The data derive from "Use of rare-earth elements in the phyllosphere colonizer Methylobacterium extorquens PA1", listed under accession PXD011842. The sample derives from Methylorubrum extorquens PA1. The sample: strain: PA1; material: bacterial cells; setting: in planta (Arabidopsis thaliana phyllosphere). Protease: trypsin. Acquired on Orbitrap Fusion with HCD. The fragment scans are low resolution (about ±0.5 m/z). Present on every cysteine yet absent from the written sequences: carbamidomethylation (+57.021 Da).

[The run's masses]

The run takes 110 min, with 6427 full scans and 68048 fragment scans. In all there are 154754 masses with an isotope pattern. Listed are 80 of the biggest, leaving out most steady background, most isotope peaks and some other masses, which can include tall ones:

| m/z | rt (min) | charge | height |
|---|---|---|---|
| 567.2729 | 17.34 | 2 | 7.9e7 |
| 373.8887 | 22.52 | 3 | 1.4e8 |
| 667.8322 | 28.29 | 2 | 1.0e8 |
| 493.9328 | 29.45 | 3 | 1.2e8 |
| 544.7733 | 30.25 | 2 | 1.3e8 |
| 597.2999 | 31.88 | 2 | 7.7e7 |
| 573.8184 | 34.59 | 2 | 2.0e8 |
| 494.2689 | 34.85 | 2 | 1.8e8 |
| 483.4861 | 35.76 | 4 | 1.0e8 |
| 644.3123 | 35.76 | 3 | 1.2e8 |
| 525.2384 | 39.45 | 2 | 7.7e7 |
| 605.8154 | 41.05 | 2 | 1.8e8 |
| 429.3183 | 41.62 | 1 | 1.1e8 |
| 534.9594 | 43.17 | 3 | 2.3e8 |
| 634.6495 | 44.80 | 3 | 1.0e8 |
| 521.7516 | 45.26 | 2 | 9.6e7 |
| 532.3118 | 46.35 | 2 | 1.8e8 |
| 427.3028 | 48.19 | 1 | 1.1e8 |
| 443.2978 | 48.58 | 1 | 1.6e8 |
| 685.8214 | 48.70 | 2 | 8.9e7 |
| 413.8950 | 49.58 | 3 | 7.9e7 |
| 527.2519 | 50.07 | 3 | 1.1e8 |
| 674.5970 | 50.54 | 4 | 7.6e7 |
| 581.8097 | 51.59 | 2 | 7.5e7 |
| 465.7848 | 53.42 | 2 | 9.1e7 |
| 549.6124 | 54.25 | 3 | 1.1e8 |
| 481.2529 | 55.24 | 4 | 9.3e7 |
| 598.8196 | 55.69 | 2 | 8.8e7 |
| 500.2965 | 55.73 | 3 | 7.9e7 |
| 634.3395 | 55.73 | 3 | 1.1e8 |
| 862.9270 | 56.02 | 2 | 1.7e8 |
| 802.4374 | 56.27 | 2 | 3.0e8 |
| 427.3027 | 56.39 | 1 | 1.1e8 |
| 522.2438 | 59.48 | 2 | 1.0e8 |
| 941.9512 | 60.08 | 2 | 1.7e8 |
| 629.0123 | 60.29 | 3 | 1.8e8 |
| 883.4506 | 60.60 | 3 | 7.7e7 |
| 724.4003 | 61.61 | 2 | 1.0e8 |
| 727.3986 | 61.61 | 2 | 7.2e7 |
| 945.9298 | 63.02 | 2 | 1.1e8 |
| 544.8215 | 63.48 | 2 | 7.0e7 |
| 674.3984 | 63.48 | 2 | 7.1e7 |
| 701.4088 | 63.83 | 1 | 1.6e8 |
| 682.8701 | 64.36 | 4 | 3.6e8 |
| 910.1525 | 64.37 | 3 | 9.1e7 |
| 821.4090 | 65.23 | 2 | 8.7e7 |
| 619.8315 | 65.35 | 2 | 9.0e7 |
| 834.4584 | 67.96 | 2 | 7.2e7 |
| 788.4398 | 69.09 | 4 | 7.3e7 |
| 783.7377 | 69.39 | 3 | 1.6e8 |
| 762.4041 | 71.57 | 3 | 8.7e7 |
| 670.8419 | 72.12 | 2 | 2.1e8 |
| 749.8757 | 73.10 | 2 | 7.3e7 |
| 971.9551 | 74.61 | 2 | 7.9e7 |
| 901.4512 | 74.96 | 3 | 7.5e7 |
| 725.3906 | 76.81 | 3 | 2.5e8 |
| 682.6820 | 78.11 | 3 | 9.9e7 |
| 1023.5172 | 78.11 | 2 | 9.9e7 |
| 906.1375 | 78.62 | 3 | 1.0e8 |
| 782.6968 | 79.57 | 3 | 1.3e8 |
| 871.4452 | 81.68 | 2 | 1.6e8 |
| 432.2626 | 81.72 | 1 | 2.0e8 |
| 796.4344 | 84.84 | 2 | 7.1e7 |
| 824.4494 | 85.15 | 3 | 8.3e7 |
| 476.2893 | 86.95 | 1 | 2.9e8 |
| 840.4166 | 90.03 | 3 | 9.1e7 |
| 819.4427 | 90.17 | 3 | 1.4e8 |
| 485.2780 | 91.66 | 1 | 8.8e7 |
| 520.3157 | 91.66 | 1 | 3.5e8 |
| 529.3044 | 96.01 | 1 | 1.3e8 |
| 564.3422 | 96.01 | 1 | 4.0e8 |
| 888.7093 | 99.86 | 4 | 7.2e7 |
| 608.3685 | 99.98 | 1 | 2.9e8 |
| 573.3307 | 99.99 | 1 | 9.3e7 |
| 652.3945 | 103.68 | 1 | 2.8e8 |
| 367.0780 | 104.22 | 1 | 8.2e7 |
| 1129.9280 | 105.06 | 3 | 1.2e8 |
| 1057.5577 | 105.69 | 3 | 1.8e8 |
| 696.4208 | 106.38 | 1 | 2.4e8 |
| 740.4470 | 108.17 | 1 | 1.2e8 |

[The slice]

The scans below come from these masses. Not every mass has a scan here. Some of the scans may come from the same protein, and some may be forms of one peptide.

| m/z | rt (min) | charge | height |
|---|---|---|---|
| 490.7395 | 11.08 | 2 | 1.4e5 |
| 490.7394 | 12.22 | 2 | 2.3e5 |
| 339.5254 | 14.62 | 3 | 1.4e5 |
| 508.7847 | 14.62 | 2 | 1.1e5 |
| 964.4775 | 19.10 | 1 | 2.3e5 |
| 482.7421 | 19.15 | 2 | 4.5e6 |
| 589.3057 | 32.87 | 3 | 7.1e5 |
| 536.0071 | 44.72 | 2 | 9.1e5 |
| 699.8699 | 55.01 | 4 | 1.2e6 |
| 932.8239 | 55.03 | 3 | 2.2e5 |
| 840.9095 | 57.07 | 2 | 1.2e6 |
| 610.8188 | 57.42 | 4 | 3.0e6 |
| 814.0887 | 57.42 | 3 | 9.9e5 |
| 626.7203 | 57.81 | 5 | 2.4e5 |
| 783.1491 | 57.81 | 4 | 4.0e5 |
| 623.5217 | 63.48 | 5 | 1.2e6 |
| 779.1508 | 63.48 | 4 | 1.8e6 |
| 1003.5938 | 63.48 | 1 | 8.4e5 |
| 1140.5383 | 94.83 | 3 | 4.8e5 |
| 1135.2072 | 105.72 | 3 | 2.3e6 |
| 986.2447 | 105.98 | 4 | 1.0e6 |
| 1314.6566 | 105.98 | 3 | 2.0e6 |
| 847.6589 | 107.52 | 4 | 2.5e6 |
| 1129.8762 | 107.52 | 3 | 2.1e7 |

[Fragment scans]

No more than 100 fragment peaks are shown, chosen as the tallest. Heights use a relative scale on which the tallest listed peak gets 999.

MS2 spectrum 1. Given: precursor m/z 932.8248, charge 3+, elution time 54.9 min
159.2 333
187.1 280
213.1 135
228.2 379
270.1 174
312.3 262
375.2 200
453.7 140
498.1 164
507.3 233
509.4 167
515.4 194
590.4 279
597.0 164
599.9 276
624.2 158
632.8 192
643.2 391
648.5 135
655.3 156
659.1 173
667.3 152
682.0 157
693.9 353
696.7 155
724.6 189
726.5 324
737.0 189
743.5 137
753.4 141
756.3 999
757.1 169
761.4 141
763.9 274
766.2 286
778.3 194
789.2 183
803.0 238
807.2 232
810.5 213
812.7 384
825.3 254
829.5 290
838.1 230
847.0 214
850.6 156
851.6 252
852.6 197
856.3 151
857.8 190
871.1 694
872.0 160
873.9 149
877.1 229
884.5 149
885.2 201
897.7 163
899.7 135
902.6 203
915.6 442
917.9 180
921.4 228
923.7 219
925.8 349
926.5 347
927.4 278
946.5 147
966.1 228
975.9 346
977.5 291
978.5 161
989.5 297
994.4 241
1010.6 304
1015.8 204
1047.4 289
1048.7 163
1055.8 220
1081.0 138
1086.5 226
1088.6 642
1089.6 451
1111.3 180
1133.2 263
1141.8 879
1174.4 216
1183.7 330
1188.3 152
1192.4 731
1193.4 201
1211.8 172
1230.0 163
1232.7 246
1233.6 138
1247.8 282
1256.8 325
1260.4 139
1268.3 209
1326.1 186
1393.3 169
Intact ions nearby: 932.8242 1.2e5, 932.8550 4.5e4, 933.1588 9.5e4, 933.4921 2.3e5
Peak annotations:
ion	m/z
y3 +LDK	375.2
y5 +SK	590.4
y14++	756.3
y15++ +L	812.7
y17++ +LN	925.8
y19++ +MK	1055.8
y21++ +GD	1141.8
y22++ +T	1192.4
y24+++ +VQ	871.1
b2 +SV	187.1
b5 +VQT	515.4
b9	946.5
b15++	778.3
b20+++	693.9
b23++ +QSK	1211.8
b24++ +L	1268.3
a2	159.2
Proposed sequence: SVVQTGDMKLNLPTALDSAHQSKLDK [98%]
Source protein: DUF305 domain-containing protein (BK022_13360, A0A1S1P4R1, Methylorubrum extorquens)

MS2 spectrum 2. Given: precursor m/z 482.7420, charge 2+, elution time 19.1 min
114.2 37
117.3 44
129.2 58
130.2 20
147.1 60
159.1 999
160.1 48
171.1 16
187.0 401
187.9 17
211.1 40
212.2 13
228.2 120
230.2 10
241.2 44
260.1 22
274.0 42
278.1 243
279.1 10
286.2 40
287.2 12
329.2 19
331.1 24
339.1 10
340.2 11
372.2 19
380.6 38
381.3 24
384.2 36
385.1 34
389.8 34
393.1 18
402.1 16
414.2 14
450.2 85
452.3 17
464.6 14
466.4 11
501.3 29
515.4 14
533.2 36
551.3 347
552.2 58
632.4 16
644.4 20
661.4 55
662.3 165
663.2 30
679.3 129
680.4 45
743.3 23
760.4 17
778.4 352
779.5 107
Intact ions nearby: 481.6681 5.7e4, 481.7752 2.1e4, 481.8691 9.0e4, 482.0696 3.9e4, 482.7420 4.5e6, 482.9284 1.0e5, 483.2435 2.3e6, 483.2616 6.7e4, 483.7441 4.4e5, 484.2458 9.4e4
Peak annotations:
ion	m/z
y1 +K	147.1
y2 +M	278.1
y4 +GD	450.2
y5 +T	551.3
y6 +Q	679.3
y7 +V	778.4
y7++	389.8
b2 +SV	187.0
b3 +V	286.2
y1-H2O	129.2
y2-H2O	260.1
y5-H2O	533.2
y6-H2O	661.4
y6-NH3	662.3
a2	159.1
y5 13C	552.2
y6-NH3 13C	663.2
y6 13C	680.4
y7 13C	779.5
Proposed sequence: SVVQTGDMK [99%]
Source protein: DUF305 domain-containing protein (BK022_13360, A0A1S1P4R1, Methylorubrum extorquens)

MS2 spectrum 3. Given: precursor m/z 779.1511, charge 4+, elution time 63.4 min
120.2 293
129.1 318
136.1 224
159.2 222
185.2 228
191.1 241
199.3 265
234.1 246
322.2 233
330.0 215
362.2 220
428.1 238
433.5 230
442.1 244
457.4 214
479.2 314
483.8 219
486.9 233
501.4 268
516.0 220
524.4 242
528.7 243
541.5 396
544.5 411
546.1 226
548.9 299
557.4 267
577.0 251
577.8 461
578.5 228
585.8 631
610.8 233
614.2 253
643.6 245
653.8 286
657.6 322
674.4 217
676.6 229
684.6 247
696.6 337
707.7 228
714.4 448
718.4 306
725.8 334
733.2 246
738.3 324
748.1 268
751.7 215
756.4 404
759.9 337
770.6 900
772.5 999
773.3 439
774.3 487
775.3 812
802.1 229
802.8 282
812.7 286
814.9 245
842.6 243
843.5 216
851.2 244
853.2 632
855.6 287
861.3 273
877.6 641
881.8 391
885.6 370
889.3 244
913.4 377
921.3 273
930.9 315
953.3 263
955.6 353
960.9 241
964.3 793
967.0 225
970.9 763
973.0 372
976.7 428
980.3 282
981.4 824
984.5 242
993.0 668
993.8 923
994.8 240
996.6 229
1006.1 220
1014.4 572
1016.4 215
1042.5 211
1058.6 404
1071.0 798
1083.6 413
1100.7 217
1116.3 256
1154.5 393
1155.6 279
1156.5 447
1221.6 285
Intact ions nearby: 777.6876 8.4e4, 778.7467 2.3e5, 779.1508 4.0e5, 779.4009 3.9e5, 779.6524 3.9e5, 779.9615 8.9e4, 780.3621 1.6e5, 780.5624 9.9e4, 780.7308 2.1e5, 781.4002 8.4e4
Peak annotations:
ion	m/z
y2 +SK	234.1
y3 +Q	362.2
y7	772.5
y8 +L	885.6
y11 +PTA	1154.5
y14++ +LNL	748.1
y16++ +MK	877.6
y19++ +TGD	1014.4
y19+++	676.6
b5	546.1
b6 +K	674.4
b10++	544.5
y1-H2O	129.1
y7 13C	773.3
y11 13C	1155.6
Proposed sequence: TSDELKSVVQTGDMKLNLPTALDSAHQSK [99%]
Source protein: DUF305 domain-containing protein (BK022_13360, A0A1S1P4R1, Methylorubrum extorquens)

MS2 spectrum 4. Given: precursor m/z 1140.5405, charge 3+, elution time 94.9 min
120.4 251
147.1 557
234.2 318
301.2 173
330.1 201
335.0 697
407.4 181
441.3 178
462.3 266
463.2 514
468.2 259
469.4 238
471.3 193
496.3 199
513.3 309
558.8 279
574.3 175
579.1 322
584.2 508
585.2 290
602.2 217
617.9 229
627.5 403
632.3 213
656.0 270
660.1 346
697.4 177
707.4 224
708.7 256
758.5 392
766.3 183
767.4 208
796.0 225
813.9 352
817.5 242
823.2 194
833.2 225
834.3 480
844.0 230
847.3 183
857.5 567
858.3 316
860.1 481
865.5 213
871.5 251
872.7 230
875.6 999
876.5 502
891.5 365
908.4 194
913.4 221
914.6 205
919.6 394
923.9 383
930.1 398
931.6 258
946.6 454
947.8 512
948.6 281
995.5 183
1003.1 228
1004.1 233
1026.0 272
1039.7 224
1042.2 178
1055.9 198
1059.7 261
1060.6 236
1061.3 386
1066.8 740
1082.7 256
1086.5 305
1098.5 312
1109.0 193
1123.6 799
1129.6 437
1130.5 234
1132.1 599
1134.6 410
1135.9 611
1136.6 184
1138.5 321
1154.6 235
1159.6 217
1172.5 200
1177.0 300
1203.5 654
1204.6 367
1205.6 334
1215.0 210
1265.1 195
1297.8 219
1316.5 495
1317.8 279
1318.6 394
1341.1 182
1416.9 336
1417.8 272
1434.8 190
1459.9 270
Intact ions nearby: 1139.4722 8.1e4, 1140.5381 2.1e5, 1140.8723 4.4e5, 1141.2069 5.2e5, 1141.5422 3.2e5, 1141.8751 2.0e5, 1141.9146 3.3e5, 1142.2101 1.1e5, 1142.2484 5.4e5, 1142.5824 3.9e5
Peak annotations:
ion	m/z
y1 +K	147.1
y2 +S	234.2
y3 +T	335.0
y4 +Q	463.2
y6 +ED	707.4
y9++ +DM(+15.99)F	558.8
y10 +S	1203.5
y11 +I	1316.5
y20++	1138.5
b9	875.6
b10 +A	946.6
b20++	1003.1
b22++ +VI	1109.0
b5-H2O	441.3
b9-H2O	857.5
b17-H2O++	844.0
prec-H2O+++	1134.6
b9-H2O 13C	858.3
b9 13C	876.5
y10 13C	1204.6
Proposed sequence: TGVNSLM(+15.99)GVAPTAQDFVTQAVISDM(+15.99)FEDQTSK [90%]
Source protein: DUF305 domain-containing protein (BK022_13360, A0A1S1P4R1, Methylorubrum extorquens)

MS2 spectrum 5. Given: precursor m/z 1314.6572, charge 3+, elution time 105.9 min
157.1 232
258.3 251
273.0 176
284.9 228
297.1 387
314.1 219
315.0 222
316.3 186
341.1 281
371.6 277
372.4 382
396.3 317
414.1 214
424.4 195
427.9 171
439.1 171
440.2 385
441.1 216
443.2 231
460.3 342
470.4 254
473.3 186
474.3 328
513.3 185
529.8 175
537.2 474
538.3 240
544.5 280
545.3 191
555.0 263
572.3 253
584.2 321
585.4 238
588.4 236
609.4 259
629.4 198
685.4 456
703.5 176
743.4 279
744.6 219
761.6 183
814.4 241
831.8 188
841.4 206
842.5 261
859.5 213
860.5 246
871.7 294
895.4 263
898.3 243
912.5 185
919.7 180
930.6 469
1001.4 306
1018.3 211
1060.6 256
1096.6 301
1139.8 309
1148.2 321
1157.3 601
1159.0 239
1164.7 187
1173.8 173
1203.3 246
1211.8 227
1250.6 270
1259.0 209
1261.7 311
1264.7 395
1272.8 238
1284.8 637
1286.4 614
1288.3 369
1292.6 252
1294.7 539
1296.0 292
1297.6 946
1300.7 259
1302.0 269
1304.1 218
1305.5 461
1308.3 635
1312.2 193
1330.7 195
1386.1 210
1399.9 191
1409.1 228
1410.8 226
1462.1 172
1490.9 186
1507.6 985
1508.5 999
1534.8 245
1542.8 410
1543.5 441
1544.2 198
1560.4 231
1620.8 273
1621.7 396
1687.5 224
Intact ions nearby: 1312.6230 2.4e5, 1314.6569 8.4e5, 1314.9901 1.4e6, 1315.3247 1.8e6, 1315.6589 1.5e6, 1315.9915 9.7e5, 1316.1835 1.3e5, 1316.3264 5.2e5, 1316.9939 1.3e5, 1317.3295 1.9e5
Peak annotations:
ion	m/z
y4	460.3
y11	1261.7
y22++	1250.6
y23++ +D	1308.3
y28++	1542.8
y30++ +GV	1620.8
b3 +TGV	258.3
b4 +N	372.4
b6 +SL	572.3
b7 +M	703.5
b9 +GV	859.5
b10 +A	930.6
b31++	1621.7
b7-H2O	685.4
b8-NH3	743.4
b9-NH3	842.5
b10-H2O	912.5
y15++ or y8-H2O	871.7
Proposed sequence: TGVNSLMGVAPTAQDFVTQAVISDMFEDQTSKLALEK [90%]
Source protein: DUF305 domain-containing protein (BK022_13360, A0A1S1P4R1, Methylorubrum extorquens)

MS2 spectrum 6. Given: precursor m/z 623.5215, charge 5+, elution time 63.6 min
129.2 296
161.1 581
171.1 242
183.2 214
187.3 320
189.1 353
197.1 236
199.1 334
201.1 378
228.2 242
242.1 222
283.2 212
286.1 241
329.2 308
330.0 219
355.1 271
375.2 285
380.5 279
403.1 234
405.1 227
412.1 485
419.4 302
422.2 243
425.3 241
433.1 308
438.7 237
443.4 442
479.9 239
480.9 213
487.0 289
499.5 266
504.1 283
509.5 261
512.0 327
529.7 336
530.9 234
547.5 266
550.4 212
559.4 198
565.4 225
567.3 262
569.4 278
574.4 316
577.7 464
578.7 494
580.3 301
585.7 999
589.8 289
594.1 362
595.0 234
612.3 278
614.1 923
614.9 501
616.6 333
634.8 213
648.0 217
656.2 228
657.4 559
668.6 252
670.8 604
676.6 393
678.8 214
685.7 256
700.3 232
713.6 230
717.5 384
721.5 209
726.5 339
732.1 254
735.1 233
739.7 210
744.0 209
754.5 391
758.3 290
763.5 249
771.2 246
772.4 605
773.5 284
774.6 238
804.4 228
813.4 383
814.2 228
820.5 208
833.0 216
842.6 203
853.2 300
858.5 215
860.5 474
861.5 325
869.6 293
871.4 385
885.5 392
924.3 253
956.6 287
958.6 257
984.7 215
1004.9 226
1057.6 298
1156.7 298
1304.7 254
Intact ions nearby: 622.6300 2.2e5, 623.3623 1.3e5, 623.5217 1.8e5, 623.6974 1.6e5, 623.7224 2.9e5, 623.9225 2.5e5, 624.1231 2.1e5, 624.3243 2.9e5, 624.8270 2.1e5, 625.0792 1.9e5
Same neutral mass as scan 3, at another charge and at about the same time. Shared peaks include scan 3's y7, y8 and y19+++.
Peak annotations:
ion	m/z
y6	657.4
y7 +D	772.4
y8 +L	885.5
y8++	443.4
y9 +A	956.6
y10 +T	1057.6
y19+++	676.6
b2 +TS	189.1
b4 +DE	433.1
b8	860.5
b17++	924.3
b17+++	616.6
y1-H2O	129.2
b2-H2O	171.1
b3-H2O	286.1
a2	161.1
y7 13C	773.5
b8 13C	861.5
Proposed sequence: TSDELKSVVQTGDMKLNLPTALDSAHQSK [99%]
Source protein: DUF305 domain-containing protein (BK022_13360, A0A1S1P4R1, Methylorubrum extorquens)

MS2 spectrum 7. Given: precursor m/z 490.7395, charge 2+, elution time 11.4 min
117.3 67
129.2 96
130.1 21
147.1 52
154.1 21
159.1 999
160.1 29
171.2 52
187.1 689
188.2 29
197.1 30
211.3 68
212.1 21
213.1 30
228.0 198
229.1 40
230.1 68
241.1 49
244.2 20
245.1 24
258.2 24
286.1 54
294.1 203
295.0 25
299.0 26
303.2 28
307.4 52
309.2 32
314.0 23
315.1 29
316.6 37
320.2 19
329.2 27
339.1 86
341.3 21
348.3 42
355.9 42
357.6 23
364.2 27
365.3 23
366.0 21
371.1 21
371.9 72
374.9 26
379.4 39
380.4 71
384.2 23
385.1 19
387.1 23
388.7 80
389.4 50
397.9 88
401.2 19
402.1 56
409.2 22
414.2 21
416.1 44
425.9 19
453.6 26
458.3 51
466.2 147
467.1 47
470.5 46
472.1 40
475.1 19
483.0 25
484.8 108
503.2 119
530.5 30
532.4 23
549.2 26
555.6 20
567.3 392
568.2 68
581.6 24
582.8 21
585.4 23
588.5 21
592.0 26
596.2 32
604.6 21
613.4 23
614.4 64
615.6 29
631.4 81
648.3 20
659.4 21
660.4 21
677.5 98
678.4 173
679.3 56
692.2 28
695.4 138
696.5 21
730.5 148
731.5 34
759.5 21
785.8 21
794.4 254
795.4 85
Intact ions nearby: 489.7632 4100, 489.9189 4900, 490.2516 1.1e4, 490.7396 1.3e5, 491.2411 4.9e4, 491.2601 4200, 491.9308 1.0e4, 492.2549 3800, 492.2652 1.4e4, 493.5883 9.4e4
Against scan 2, the neutral mass is about 16.00 Da heavier. Recurring here: that scan's b2, b3 and y1. Shifted by that mass: scan 2's y2 to 294.1, y4 to 466.2, y5 to 567.3, y6 to 695.4, y7 to 794.4.
Peak annotations:
ion	m/z
y1 +K	147.1
y2 +M(+15.99)	294.1
y3 +D	409.2
y4 +G	466.2
y5 +T	567.3
y6 +Q	695.4
y7 +V	794.4
y7++	397.9
b2 +SV	187.1
b3 +V	286.1
b4 +Q	414.2
y6-NH3	678.4
a2	159.1
a3	258.2
y4 13C	467.1
y5 13C	568.2
y6-NH3 13C	679.3
y6 13C	696.5
y7 13C	795.4
Proposed sequence: SVVQTGDM(+15.99)K [99%]
Source protein: DUF305 domain-containing protein (BK022_13360, A0A1S1P4R1, Methylorubrum extorquens)

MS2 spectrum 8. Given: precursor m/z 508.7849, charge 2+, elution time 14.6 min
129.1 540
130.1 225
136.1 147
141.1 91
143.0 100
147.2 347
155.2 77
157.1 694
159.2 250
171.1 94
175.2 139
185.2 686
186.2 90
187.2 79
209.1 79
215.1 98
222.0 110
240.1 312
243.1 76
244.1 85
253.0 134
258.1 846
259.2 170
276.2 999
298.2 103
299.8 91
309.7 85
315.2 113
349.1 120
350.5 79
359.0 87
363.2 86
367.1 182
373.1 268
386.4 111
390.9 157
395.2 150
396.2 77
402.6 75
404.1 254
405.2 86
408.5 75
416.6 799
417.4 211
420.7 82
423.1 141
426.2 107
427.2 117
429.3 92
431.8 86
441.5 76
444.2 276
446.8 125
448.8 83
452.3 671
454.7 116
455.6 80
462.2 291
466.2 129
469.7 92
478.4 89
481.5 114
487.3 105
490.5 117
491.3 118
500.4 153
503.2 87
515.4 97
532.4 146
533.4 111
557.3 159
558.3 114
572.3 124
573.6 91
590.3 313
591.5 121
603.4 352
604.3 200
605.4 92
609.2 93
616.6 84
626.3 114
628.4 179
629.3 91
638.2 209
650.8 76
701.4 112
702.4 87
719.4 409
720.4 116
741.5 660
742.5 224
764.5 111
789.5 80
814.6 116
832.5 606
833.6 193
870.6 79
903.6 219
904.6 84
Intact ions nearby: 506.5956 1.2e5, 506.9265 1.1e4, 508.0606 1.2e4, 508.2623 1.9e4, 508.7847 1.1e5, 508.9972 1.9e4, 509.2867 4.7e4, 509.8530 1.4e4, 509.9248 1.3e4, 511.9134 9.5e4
Peak annotations:
ion	m/z
y1 +K	147.2
y2 +E	276.2
y4 +AD	462.2
y5 +K	590.3
y6 +E	719.4
y7 +L	832.5
y7++	416.6
y8 +A	903.6
y8++	452.3
b2 +LA	185.2
b3 +L	298.2
b4 +E	427.2
b6 +KA	626.3
b7 +D	741.5
b8 +E	870.6
y1-H2O	129.1
y4-H2O	444.2
y6-H2O	701.4
a2	157.1
y5 13C	591.5
y6 13C	720.4
b7 13C	742.5
y7 13C	833.6
y8 13C	904.6
Proposed sequence: LALEKADEK [99%]
Source protein: DUF305 domain-containing protein (BK022_13360, A0A1S1P4R1, Methylorubrum extorquens)

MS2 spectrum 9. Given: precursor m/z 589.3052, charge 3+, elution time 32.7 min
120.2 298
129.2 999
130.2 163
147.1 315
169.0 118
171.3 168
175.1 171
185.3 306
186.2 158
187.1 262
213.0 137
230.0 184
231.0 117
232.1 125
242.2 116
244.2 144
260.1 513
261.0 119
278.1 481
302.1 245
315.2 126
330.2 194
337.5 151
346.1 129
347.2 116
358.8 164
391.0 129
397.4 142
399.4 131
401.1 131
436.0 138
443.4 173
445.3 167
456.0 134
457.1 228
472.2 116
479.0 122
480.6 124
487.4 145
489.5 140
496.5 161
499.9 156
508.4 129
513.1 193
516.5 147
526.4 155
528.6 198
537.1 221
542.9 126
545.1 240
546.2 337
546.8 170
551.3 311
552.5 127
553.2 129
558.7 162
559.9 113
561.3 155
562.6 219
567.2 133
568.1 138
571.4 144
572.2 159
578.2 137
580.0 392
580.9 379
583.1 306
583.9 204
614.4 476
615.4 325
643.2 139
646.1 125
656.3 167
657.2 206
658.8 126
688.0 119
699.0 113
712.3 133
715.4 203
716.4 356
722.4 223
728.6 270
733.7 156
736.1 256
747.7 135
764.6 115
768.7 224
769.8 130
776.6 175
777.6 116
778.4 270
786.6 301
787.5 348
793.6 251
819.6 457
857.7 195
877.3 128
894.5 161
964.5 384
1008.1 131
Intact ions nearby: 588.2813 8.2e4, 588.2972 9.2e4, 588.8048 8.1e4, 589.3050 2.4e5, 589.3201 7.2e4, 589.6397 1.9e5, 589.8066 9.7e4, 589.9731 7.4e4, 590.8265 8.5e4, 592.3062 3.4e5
Relative to scan 2, this peptide measures about 801.42 Da heavier. Recurring here: that scan's y1, y2, y5 and y7.
Peak annotations:
ion	m/z
y1 +K	147.1
y2 +M	278.1
y5 +TGD	551.3
y7 +VQ	778.4
y9 +SV	964.5
y15++	819.6
b5	561.3
b8++ +LKS	445.3
y1-H2O	129.2
y2-H2O	260.1
y10++ or y15+++	546.8
b12++ or y12-H2O++	658.8
y5 13C	552.5
Proposed sequence: KTSDELKSVVQTGDMK [99%]
Source protein: DUF305 domain-containing protein (BK022_13360, A0A1S1P4R1, Methylorubrum extorquens)

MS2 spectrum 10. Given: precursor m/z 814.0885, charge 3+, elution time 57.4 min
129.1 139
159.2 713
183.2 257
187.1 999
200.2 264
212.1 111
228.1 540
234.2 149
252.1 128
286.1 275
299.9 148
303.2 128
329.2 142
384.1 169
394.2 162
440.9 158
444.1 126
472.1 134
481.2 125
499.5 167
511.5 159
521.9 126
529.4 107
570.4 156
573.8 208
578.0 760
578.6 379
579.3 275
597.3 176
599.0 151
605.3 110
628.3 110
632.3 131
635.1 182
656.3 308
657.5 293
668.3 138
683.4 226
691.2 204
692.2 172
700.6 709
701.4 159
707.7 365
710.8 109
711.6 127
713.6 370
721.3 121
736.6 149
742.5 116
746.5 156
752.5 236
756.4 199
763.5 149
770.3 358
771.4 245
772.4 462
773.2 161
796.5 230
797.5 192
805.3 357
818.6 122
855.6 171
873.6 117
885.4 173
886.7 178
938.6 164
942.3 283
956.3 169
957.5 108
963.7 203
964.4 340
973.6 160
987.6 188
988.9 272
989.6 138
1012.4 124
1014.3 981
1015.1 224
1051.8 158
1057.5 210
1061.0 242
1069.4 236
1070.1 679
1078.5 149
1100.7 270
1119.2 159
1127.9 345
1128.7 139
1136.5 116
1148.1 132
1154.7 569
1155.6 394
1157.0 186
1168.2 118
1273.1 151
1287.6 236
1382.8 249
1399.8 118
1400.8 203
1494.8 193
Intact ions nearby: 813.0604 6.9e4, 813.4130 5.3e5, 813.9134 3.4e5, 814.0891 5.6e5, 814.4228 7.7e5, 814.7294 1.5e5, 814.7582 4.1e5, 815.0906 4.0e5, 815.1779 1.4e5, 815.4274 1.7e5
Relative to scan 1, the neutral mass is about 356.21 Da lighter. Recurring here: that scan's b2. Moved by the same mass, divided by the ion's charge: that scan's y5 to 234.2 (y2 here), y14++ to 578.0 (y11++ here), y21++ to 963.7 (y18++ here), y22++ to 1014.3 (y19++ here).
Peak annotations:
ion	m/z
y2 +SK	234.2
y5 +AHQ	570.4
y7 +DS	772.4
y8 +L	885.4
y9 +A	956.3
y10 +T	1057.5
y10++	529.4
y11 +P	1154.7
y11++	578.0
y14 +LNL	1494.8
y18++	963.7
y19++ +T	1014.3
y20++ +Q	1078.5
y21++ +V	1127.9
b2 +SV	187.1
b3 +V	286.1
b8	818.6
y1-H2O	129.1
y9-H2O	938.6
a2	159.2
y7 13C	773.2
y9 13C	957.5
y11 13C	1155.6
Proposed sequence: SVVQTGDMKLNLPTALDSAHQSK [99%]
Source protein: DUF305 domain-containing protein (BK022_13360, A0A1S1P4R1, Methylorubrum extorquens)

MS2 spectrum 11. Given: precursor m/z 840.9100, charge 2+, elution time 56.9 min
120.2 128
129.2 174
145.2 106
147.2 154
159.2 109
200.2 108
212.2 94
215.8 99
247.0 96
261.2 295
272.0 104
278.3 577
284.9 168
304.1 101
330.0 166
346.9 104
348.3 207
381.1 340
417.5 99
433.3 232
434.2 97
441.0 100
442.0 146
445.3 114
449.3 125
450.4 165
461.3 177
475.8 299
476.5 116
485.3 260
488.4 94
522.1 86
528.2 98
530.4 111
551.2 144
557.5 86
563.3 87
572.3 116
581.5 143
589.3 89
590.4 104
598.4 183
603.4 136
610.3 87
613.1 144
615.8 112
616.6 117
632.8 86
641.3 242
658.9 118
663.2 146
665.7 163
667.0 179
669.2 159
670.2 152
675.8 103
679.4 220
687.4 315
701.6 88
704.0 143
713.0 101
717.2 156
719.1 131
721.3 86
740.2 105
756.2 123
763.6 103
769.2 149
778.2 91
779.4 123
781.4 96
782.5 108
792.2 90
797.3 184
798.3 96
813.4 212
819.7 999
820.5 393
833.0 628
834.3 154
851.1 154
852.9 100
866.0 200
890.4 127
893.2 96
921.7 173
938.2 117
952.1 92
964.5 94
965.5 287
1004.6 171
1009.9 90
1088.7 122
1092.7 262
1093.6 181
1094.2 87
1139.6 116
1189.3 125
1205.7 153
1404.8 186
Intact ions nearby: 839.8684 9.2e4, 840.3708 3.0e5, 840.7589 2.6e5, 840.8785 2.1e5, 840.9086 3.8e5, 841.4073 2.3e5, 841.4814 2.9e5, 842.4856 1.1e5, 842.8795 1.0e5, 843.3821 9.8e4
Relative to scan 9, the neutral mass is about 85.09 Da lighter. Shared peaks include that scan's y1, y2, y5 and y9.
Peak annotations:
ion	m/z
y1 +K	147.2
y2 +M	278.3
y4 +GD	450.4
y5 +T	551.2
y6 +Q	679.4
y9 +SVV	964.5
y10 +K	1092.7
y11 +L	1205.7
y14++ +SDE	769.2
b1 +(+43.01)-T	145.2
b5	589.3
y1-H2O	129.2
y2-NH3	261.2
y4-NH3	433.3
y10 13C	1093.6
Proposed sequence: (+43.01)-TSDELKSVVQTGDMK [90%]
Source protein: DUF305 domain-containing protein (BK022_13360, A0A1S1P4R1, Methylorubrum extorquens)

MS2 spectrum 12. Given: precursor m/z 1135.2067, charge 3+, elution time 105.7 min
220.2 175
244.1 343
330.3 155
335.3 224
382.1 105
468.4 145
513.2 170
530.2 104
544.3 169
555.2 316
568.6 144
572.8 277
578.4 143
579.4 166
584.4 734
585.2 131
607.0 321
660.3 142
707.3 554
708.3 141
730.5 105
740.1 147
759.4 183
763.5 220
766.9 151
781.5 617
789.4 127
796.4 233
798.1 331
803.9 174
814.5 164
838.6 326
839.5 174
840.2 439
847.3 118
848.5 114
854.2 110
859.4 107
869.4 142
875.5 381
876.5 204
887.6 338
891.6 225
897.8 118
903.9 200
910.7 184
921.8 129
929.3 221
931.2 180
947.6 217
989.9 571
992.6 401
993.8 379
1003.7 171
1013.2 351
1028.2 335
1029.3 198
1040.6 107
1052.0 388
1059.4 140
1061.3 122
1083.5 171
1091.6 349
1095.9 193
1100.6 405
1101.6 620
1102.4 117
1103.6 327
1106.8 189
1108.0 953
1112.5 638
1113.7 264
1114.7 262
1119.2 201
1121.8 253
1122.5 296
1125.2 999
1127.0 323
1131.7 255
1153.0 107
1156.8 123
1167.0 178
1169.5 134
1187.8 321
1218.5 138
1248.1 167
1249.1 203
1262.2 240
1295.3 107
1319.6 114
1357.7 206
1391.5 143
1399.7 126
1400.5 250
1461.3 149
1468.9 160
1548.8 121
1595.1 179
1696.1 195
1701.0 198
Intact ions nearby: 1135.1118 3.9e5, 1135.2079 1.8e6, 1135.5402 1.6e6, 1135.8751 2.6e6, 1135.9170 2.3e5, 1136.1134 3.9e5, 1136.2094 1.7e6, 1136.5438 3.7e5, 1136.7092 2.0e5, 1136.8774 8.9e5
Against scan 4, the neutral mass is about 16.00 Da lighter. Shared peaks include scan 4's b9, y3 and y6. Shifted by that mass: that scan's y10 to 1187.8.
Peak annotations:
ion	m/z
y3 +TSK	335.3
y5 +DQ	578.4
y6 +E	707.3
y9 +DMF	1100.6
y10 +S	1187.8
y12 +VI	1399.7
b9	875.5
b18++	903.9
b23++	1153.0
y9-NH3	1083.5
y10-H2O	1169.5
b8-NH3	759.4
y6 13C	708.3
b9 13C	876.5
Proposed sequence: TGVNSLM(+15.99)GVAPTAQDFVTQAVISDMFEDQTSK [90%]
Source protein: DUF305 domain-containing protein (BK022_13360, A0A1S1P4R1, Methylorubrum extorquens)

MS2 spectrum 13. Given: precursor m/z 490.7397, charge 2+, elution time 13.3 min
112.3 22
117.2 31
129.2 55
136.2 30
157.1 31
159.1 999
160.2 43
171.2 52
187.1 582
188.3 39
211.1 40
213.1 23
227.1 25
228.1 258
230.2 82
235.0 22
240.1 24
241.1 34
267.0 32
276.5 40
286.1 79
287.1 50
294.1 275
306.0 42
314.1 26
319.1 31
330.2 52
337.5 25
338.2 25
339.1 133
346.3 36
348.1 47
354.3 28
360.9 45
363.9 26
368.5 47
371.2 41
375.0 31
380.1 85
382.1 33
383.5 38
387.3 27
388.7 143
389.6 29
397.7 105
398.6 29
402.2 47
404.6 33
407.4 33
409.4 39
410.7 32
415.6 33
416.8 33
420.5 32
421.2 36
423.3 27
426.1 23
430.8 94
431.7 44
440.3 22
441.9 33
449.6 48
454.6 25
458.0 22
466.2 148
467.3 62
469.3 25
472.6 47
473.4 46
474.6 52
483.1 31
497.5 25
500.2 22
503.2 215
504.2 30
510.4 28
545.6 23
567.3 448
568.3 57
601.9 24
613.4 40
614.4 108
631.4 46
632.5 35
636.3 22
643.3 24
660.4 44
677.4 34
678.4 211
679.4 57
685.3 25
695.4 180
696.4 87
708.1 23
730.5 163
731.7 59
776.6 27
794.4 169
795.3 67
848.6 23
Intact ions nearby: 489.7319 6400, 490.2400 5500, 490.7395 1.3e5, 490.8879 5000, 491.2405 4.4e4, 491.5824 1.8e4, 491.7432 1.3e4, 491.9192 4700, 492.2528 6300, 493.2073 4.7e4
Same precursor as scan 7, but 2 min later. Recurring here: that scan's b2, b3, y2, y4, y5, y6, y7 and y7++.
Peak annotations:
ion	m/z
y2 +M(+15.99)K	294.1
y4 +GD	466.2
y5 +T	567.3
y6 +Q	695.4
y7 +V	794.4
y7++	397.7
b2 +SV	187.1
b3 +V	286.1
y6-H2O++	339.1
y7-H2O++	388.7
a2	159.1
y4 13C	467.3
y5 13C	568.3
y6 13C	696.4
y7 13C	795.3
Proposed sequence: SVVQTGDM(+15.99)K [99%]
Source protein: DUF305 domain-containing protein (BK022_13360, A0A1S1P4R1, Methylorubrum extorquens)

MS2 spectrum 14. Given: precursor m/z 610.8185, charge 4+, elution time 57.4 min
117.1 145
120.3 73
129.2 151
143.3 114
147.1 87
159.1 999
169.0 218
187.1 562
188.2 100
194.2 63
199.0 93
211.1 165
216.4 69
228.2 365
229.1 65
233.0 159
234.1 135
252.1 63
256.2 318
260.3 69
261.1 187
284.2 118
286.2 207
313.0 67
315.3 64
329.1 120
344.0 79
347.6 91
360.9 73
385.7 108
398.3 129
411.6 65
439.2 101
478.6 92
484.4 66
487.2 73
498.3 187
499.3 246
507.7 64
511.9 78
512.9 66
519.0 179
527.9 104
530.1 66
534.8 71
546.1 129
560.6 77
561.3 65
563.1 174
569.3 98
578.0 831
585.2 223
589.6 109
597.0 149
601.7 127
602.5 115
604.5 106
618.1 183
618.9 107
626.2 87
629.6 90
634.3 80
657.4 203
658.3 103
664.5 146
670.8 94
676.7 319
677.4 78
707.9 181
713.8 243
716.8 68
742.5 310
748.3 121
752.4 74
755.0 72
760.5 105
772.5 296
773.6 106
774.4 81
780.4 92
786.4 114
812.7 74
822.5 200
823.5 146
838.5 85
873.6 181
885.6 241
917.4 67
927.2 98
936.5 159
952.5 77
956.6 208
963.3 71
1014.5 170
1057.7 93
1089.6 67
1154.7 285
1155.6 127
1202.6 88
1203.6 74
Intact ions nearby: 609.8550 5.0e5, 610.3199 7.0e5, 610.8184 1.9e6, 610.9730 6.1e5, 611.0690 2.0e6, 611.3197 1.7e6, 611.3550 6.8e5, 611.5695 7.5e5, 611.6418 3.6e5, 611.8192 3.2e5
Same neutral mass as scan 10, at another charge and at about the same time. Recurring here: that scan's b2, b3, y7, y8, y9, y10, y11 and y11++.
Peak annotations:
ion	m/z
y1 +K	147.1
y4 +HQS	499.3
y6 +SA	657.4
y7 +D	772.5
y8 +L	885.6
y9 +A	956.6
y10 +T	1057.7
y11 +P	1154.7
y11++	578.0
y12++ +L	634.3
y19+++	676.7
b2 +SV	187.1
b3 +V	286.2
y1-H2O	129.2
b5-NH3	498.3
b18-H2O++	927.2
a2	159.1
y6 13C	658.3
y7 13C	773.6
y11 13C	1155.6
Proposed sequence: SVVQTGDMKLNLPTALDSAHQSK [99%]
Source protein: DUF305 domain-containing protein (BK022_13360, A0A1S1P4R1, Methylorubrum extorquens)

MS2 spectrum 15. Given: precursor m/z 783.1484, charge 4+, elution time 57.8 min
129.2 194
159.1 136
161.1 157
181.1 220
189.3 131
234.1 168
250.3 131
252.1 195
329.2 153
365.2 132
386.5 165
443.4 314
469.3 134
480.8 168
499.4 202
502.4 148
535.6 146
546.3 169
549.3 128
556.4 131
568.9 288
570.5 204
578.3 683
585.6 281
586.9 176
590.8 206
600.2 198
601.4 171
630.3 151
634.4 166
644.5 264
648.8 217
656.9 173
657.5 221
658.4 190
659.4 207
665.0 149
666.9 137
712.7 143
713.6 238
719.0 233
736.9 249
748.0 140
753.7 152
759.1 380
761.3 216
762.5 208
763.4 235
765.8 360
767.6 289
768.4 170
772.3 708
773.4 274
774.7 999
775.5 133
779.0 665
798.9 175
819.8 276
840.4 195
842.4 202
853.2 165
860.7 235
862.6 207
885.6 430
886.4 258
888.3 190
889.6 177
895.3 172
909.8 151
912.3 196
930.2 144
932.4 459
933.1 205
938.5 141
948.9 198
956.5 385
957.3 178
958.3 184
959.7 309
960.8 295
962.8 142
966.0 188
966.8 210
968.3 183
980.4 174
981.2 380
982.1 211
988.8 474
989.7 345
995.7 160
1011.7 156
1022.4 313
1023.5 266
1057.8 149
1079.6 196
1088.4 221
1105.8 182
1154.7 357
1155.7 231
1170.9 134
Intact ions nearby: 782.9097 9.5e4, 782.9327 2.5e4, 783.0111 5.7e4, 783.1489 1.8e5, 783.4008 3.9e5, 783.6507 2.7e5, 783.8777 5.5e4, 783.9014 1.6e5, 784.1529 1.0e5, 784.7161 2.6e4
Compared with scan 3, the neutral mass is about 15.99 Da heavier. The peaks in common include that scan's b5, y2, y7, y8, y11 and y14++. Shifted by that mass, divided by the ion's charge: scan 3's y19++ to 1022.4.
Peak annotations:
ion	m/z
y2 +SK	234.1
y4 +HQ	499.4
y5 +A	570.5
y6 +S	657.5
y7 +D	772.3
y8 +L	885.6
y8++	443.4
y9 +A	956.5
y10 +T	1057.8
y11 +P	1154.7
y14++ +LNL	748.0
y19++	1022.4
b2 +TS	189.3
b5 +DEL	546.3
b9	959.7
b17++	932.4
b18++ +L	988.8
y1-H2O	129.2
prec-H2O++++	779.0
y7 13C	773.4
y8 13C	886.4
y11 13C	1155.7
Proposed sequence: TSDELKSVVQTGDM(+15.99)KLNLPTALDSAHQSK [99%]
Source protein: DUF305 domain-containing protein (BK022_13360, A0A1S1P4R1, Methylorubrum extorquens)

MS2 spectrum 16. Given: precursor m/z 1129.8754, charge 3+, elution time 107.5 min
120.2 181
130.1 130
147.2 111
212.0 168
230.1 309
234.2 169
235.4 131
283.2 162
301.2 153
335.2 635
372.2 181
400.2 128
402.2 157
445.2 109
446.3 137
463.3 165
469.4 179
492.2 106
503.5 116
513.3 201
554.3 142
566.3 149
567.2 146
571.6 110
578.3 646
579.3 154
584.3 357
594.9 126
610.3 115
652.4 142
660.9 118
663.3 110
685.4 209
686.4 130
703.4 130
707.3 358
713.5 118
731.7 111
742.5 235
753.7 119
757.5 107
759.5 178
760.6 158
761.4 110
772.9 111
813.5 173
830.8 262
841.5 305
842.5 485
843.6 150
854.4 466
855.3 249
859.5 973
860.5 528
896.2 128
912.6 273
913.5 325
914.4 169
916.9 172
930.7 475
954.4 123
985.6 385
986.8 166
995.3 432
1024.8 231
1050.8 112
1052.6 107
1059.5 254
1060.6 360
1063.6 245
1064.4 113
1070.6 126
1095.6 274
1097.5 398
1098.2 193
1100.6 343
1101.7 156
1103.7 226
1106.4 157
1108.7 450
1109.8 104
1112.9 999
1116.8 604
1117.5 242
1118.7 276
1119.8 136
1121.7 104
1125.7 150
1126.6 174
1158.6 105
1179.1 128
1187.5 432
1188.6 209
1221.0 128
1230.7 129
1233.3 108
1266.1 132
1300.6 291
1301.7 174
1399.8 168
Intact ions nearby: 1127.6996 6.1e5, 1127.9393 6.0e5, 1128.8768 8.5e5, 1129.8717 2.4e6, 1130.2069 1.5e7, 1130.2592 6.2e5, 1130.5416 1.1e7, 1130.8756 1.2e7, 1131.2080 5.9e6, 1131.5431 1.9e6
Against scan 12, the neutral mass is about 15.99 Da lighter. Recurring here: that scan's y3, y5, y6, y9, y10 and y12. Moved by the same mass: scan 12's b9 to 859.5.
Peak annotations:
ion	m/z
y1 +K	147.2
y2 +S	234.2
y3 +T	335.2
y4 +Q	463.3
y5 +D	578.3
y6 +E	707.3
y7 +F	854.4
y8 +M	985.6
y9 +D	1100.6
y10 +S	1187.5
y11 +I	1300.6
y12 +V	1399.8
b4	372.2
b7 +SLM	703.4
b9 +GV	859.5
b20++	995.3
y1-NH3	130.1
y4-H2O	445.2
y4-NH3	446.3
b6-H2O	554.3
b7-H2O	685.4
b9-H2O	841.5
b10-NH3	913.5
a3	230.1
imm(F)	120.2
y5 13C	579.3
y7 13C	855.3
b9 13C	860.5
b10-NH3 13C	914.4
y8 13C	986.8
y9 13C	1101.7
y10 13C	1188.6
y11 13C	1301.7
Proposed sequence: TGVNSLMGVAPTAQDFVTQAVISDMFEDQTSK [99%]
Source protein: DUF305 domain-containing protein (BK022_13360, A0A1S1P4R1, Methylorubrum extorquens)

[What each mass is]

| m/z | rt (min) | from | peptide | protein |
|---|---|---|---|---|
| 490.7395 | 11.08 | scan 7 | SVVQTGDM(+15.99)K | DUF305 domain-containing protein (A0A1S1P4R1) |
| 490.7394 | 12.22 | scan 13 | SVVQTGDM(+15.99)K | DUF305 domain-containing protein (A0A1S1P4R1) |
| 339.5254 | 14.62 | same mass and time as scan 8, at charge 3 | LALEKADEK | DUF305 domain-containing protein (A0A1S1P4R1) |
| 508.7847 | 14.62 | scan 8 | LALEKADEK | DUF305 domain-containing protein (A0A1S1P4R1) |
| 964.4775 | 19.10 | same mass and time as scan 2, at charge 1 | SVVQTGDMK | DUF305 domain-containing protein (A0A1S1P4R1) |
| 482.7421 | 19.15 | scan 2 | SVVQTGDMK | DUF305 domain-containing protein (A0A1S1P4R1) |
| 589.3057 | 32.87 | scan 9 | KTSDELKSVVQTGDMK | DUF305 domain-containing protein (A0A1S1P4R1) |
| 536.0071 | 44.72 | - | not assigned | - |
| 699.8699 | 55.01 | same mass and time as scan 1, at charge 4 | SVVQTGDMKLNLPTALDSAHQSKLDK | DUF305 domain-containing protein (A0A1S1P4R1) |
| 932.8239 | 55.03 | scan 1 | SVVQTGDMKLNLPTALDSAHQSKLDK | DUF305 domain-containing protein (A0A1S1P4R1) |
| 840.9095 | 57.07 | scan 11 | (+43.01)-TSDELKSVVQTGDMK | DUF305 domain-containing protein (A0A1S1P4R1) |
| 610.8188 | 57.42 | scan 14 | SVVQTGDMKLNLPTALDSAHQSK | DUF305 domain-containing protein (A0A1S1P4R1) |
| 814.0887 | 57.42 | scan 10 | SVVQTGDMKLNLPTALDSAHQSK | DUF305 domain-containing protein (A0A1S1P4R1) |
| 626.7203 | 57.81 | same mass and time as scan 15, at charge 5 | TSDELKSVVQTGDM(+15.99)KLNLPTALDSAHQSK | DUF305 domain-containing protein (A0A1S1P4R1) |
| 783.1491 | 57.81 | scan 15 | TSDELKSVVQTGDM(+15.99)KLNLPTALDSAHQSK | DUF305 domain-containing protein (A0A1S1P4R1) |
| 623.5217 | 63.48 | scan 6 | TSDELKSVVQTGDMKLNLPTALDSAHQSK | DUF305 domain-containing protein (A0A1S1P4R1) |
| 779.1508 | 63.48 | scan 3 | TSDELKSVVQTGDMKLNLPTALDSAHQSK | DUF305 domain-containing protein (A0A1S1P4R1) |
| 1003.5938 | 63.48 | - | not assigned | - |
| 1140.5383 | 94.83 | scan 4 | TGVNSLM(+15.99)GVAPTAQDFVTQAVISDM(+15.99)FEDQTSK | DUF305 domain-containing protein (A0A1S1P4R1) |
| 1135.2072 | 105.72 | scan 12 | TGVNSLM(+15.99)GVAPTAQDFVTQAVISDMFEDQTSK | DUF305 domain-containing protein (A0A1S1P4R1) |
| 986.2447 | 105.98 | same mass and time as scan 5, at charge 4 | TGVNSLMGVAPTAQDFVTQAVISDMFEDQTSKLALEK | DUF305 domain-containing protein (A0A1S1P4R1) |
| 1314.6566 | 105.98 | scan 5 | TGVNSLMGVAPTAQDFVTQAVISDMFEDQTSKLALEK | DUF305 domain-containing protein (A0A1S1P4R1) |
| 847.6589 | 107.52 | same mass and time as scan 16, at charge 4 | TGVNSLMGVAPTAQDFVTQAVISDMFEDQTSK | DUF305 domain-containing protein (A0A1S1P4R1) |
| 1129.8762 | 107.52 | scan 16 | TGVNSLMGVAPTAQDFVTQAVISDMFEDQTSK | DUF305 domain-containing protein (A0A1S1P4R1) |

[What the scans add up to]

- Scans 1, 2, 3, 4, 5, 6, 7, 8, 9, 10, 11, 12, 13, 14, 15 and 16: 9 peptides of DUF305 domain-containing protein (BK022_13360, A0A1S1P4R1, Methylorubrum extorquens). These scans cover residues 30-70 and 84-116 of its 181 residues.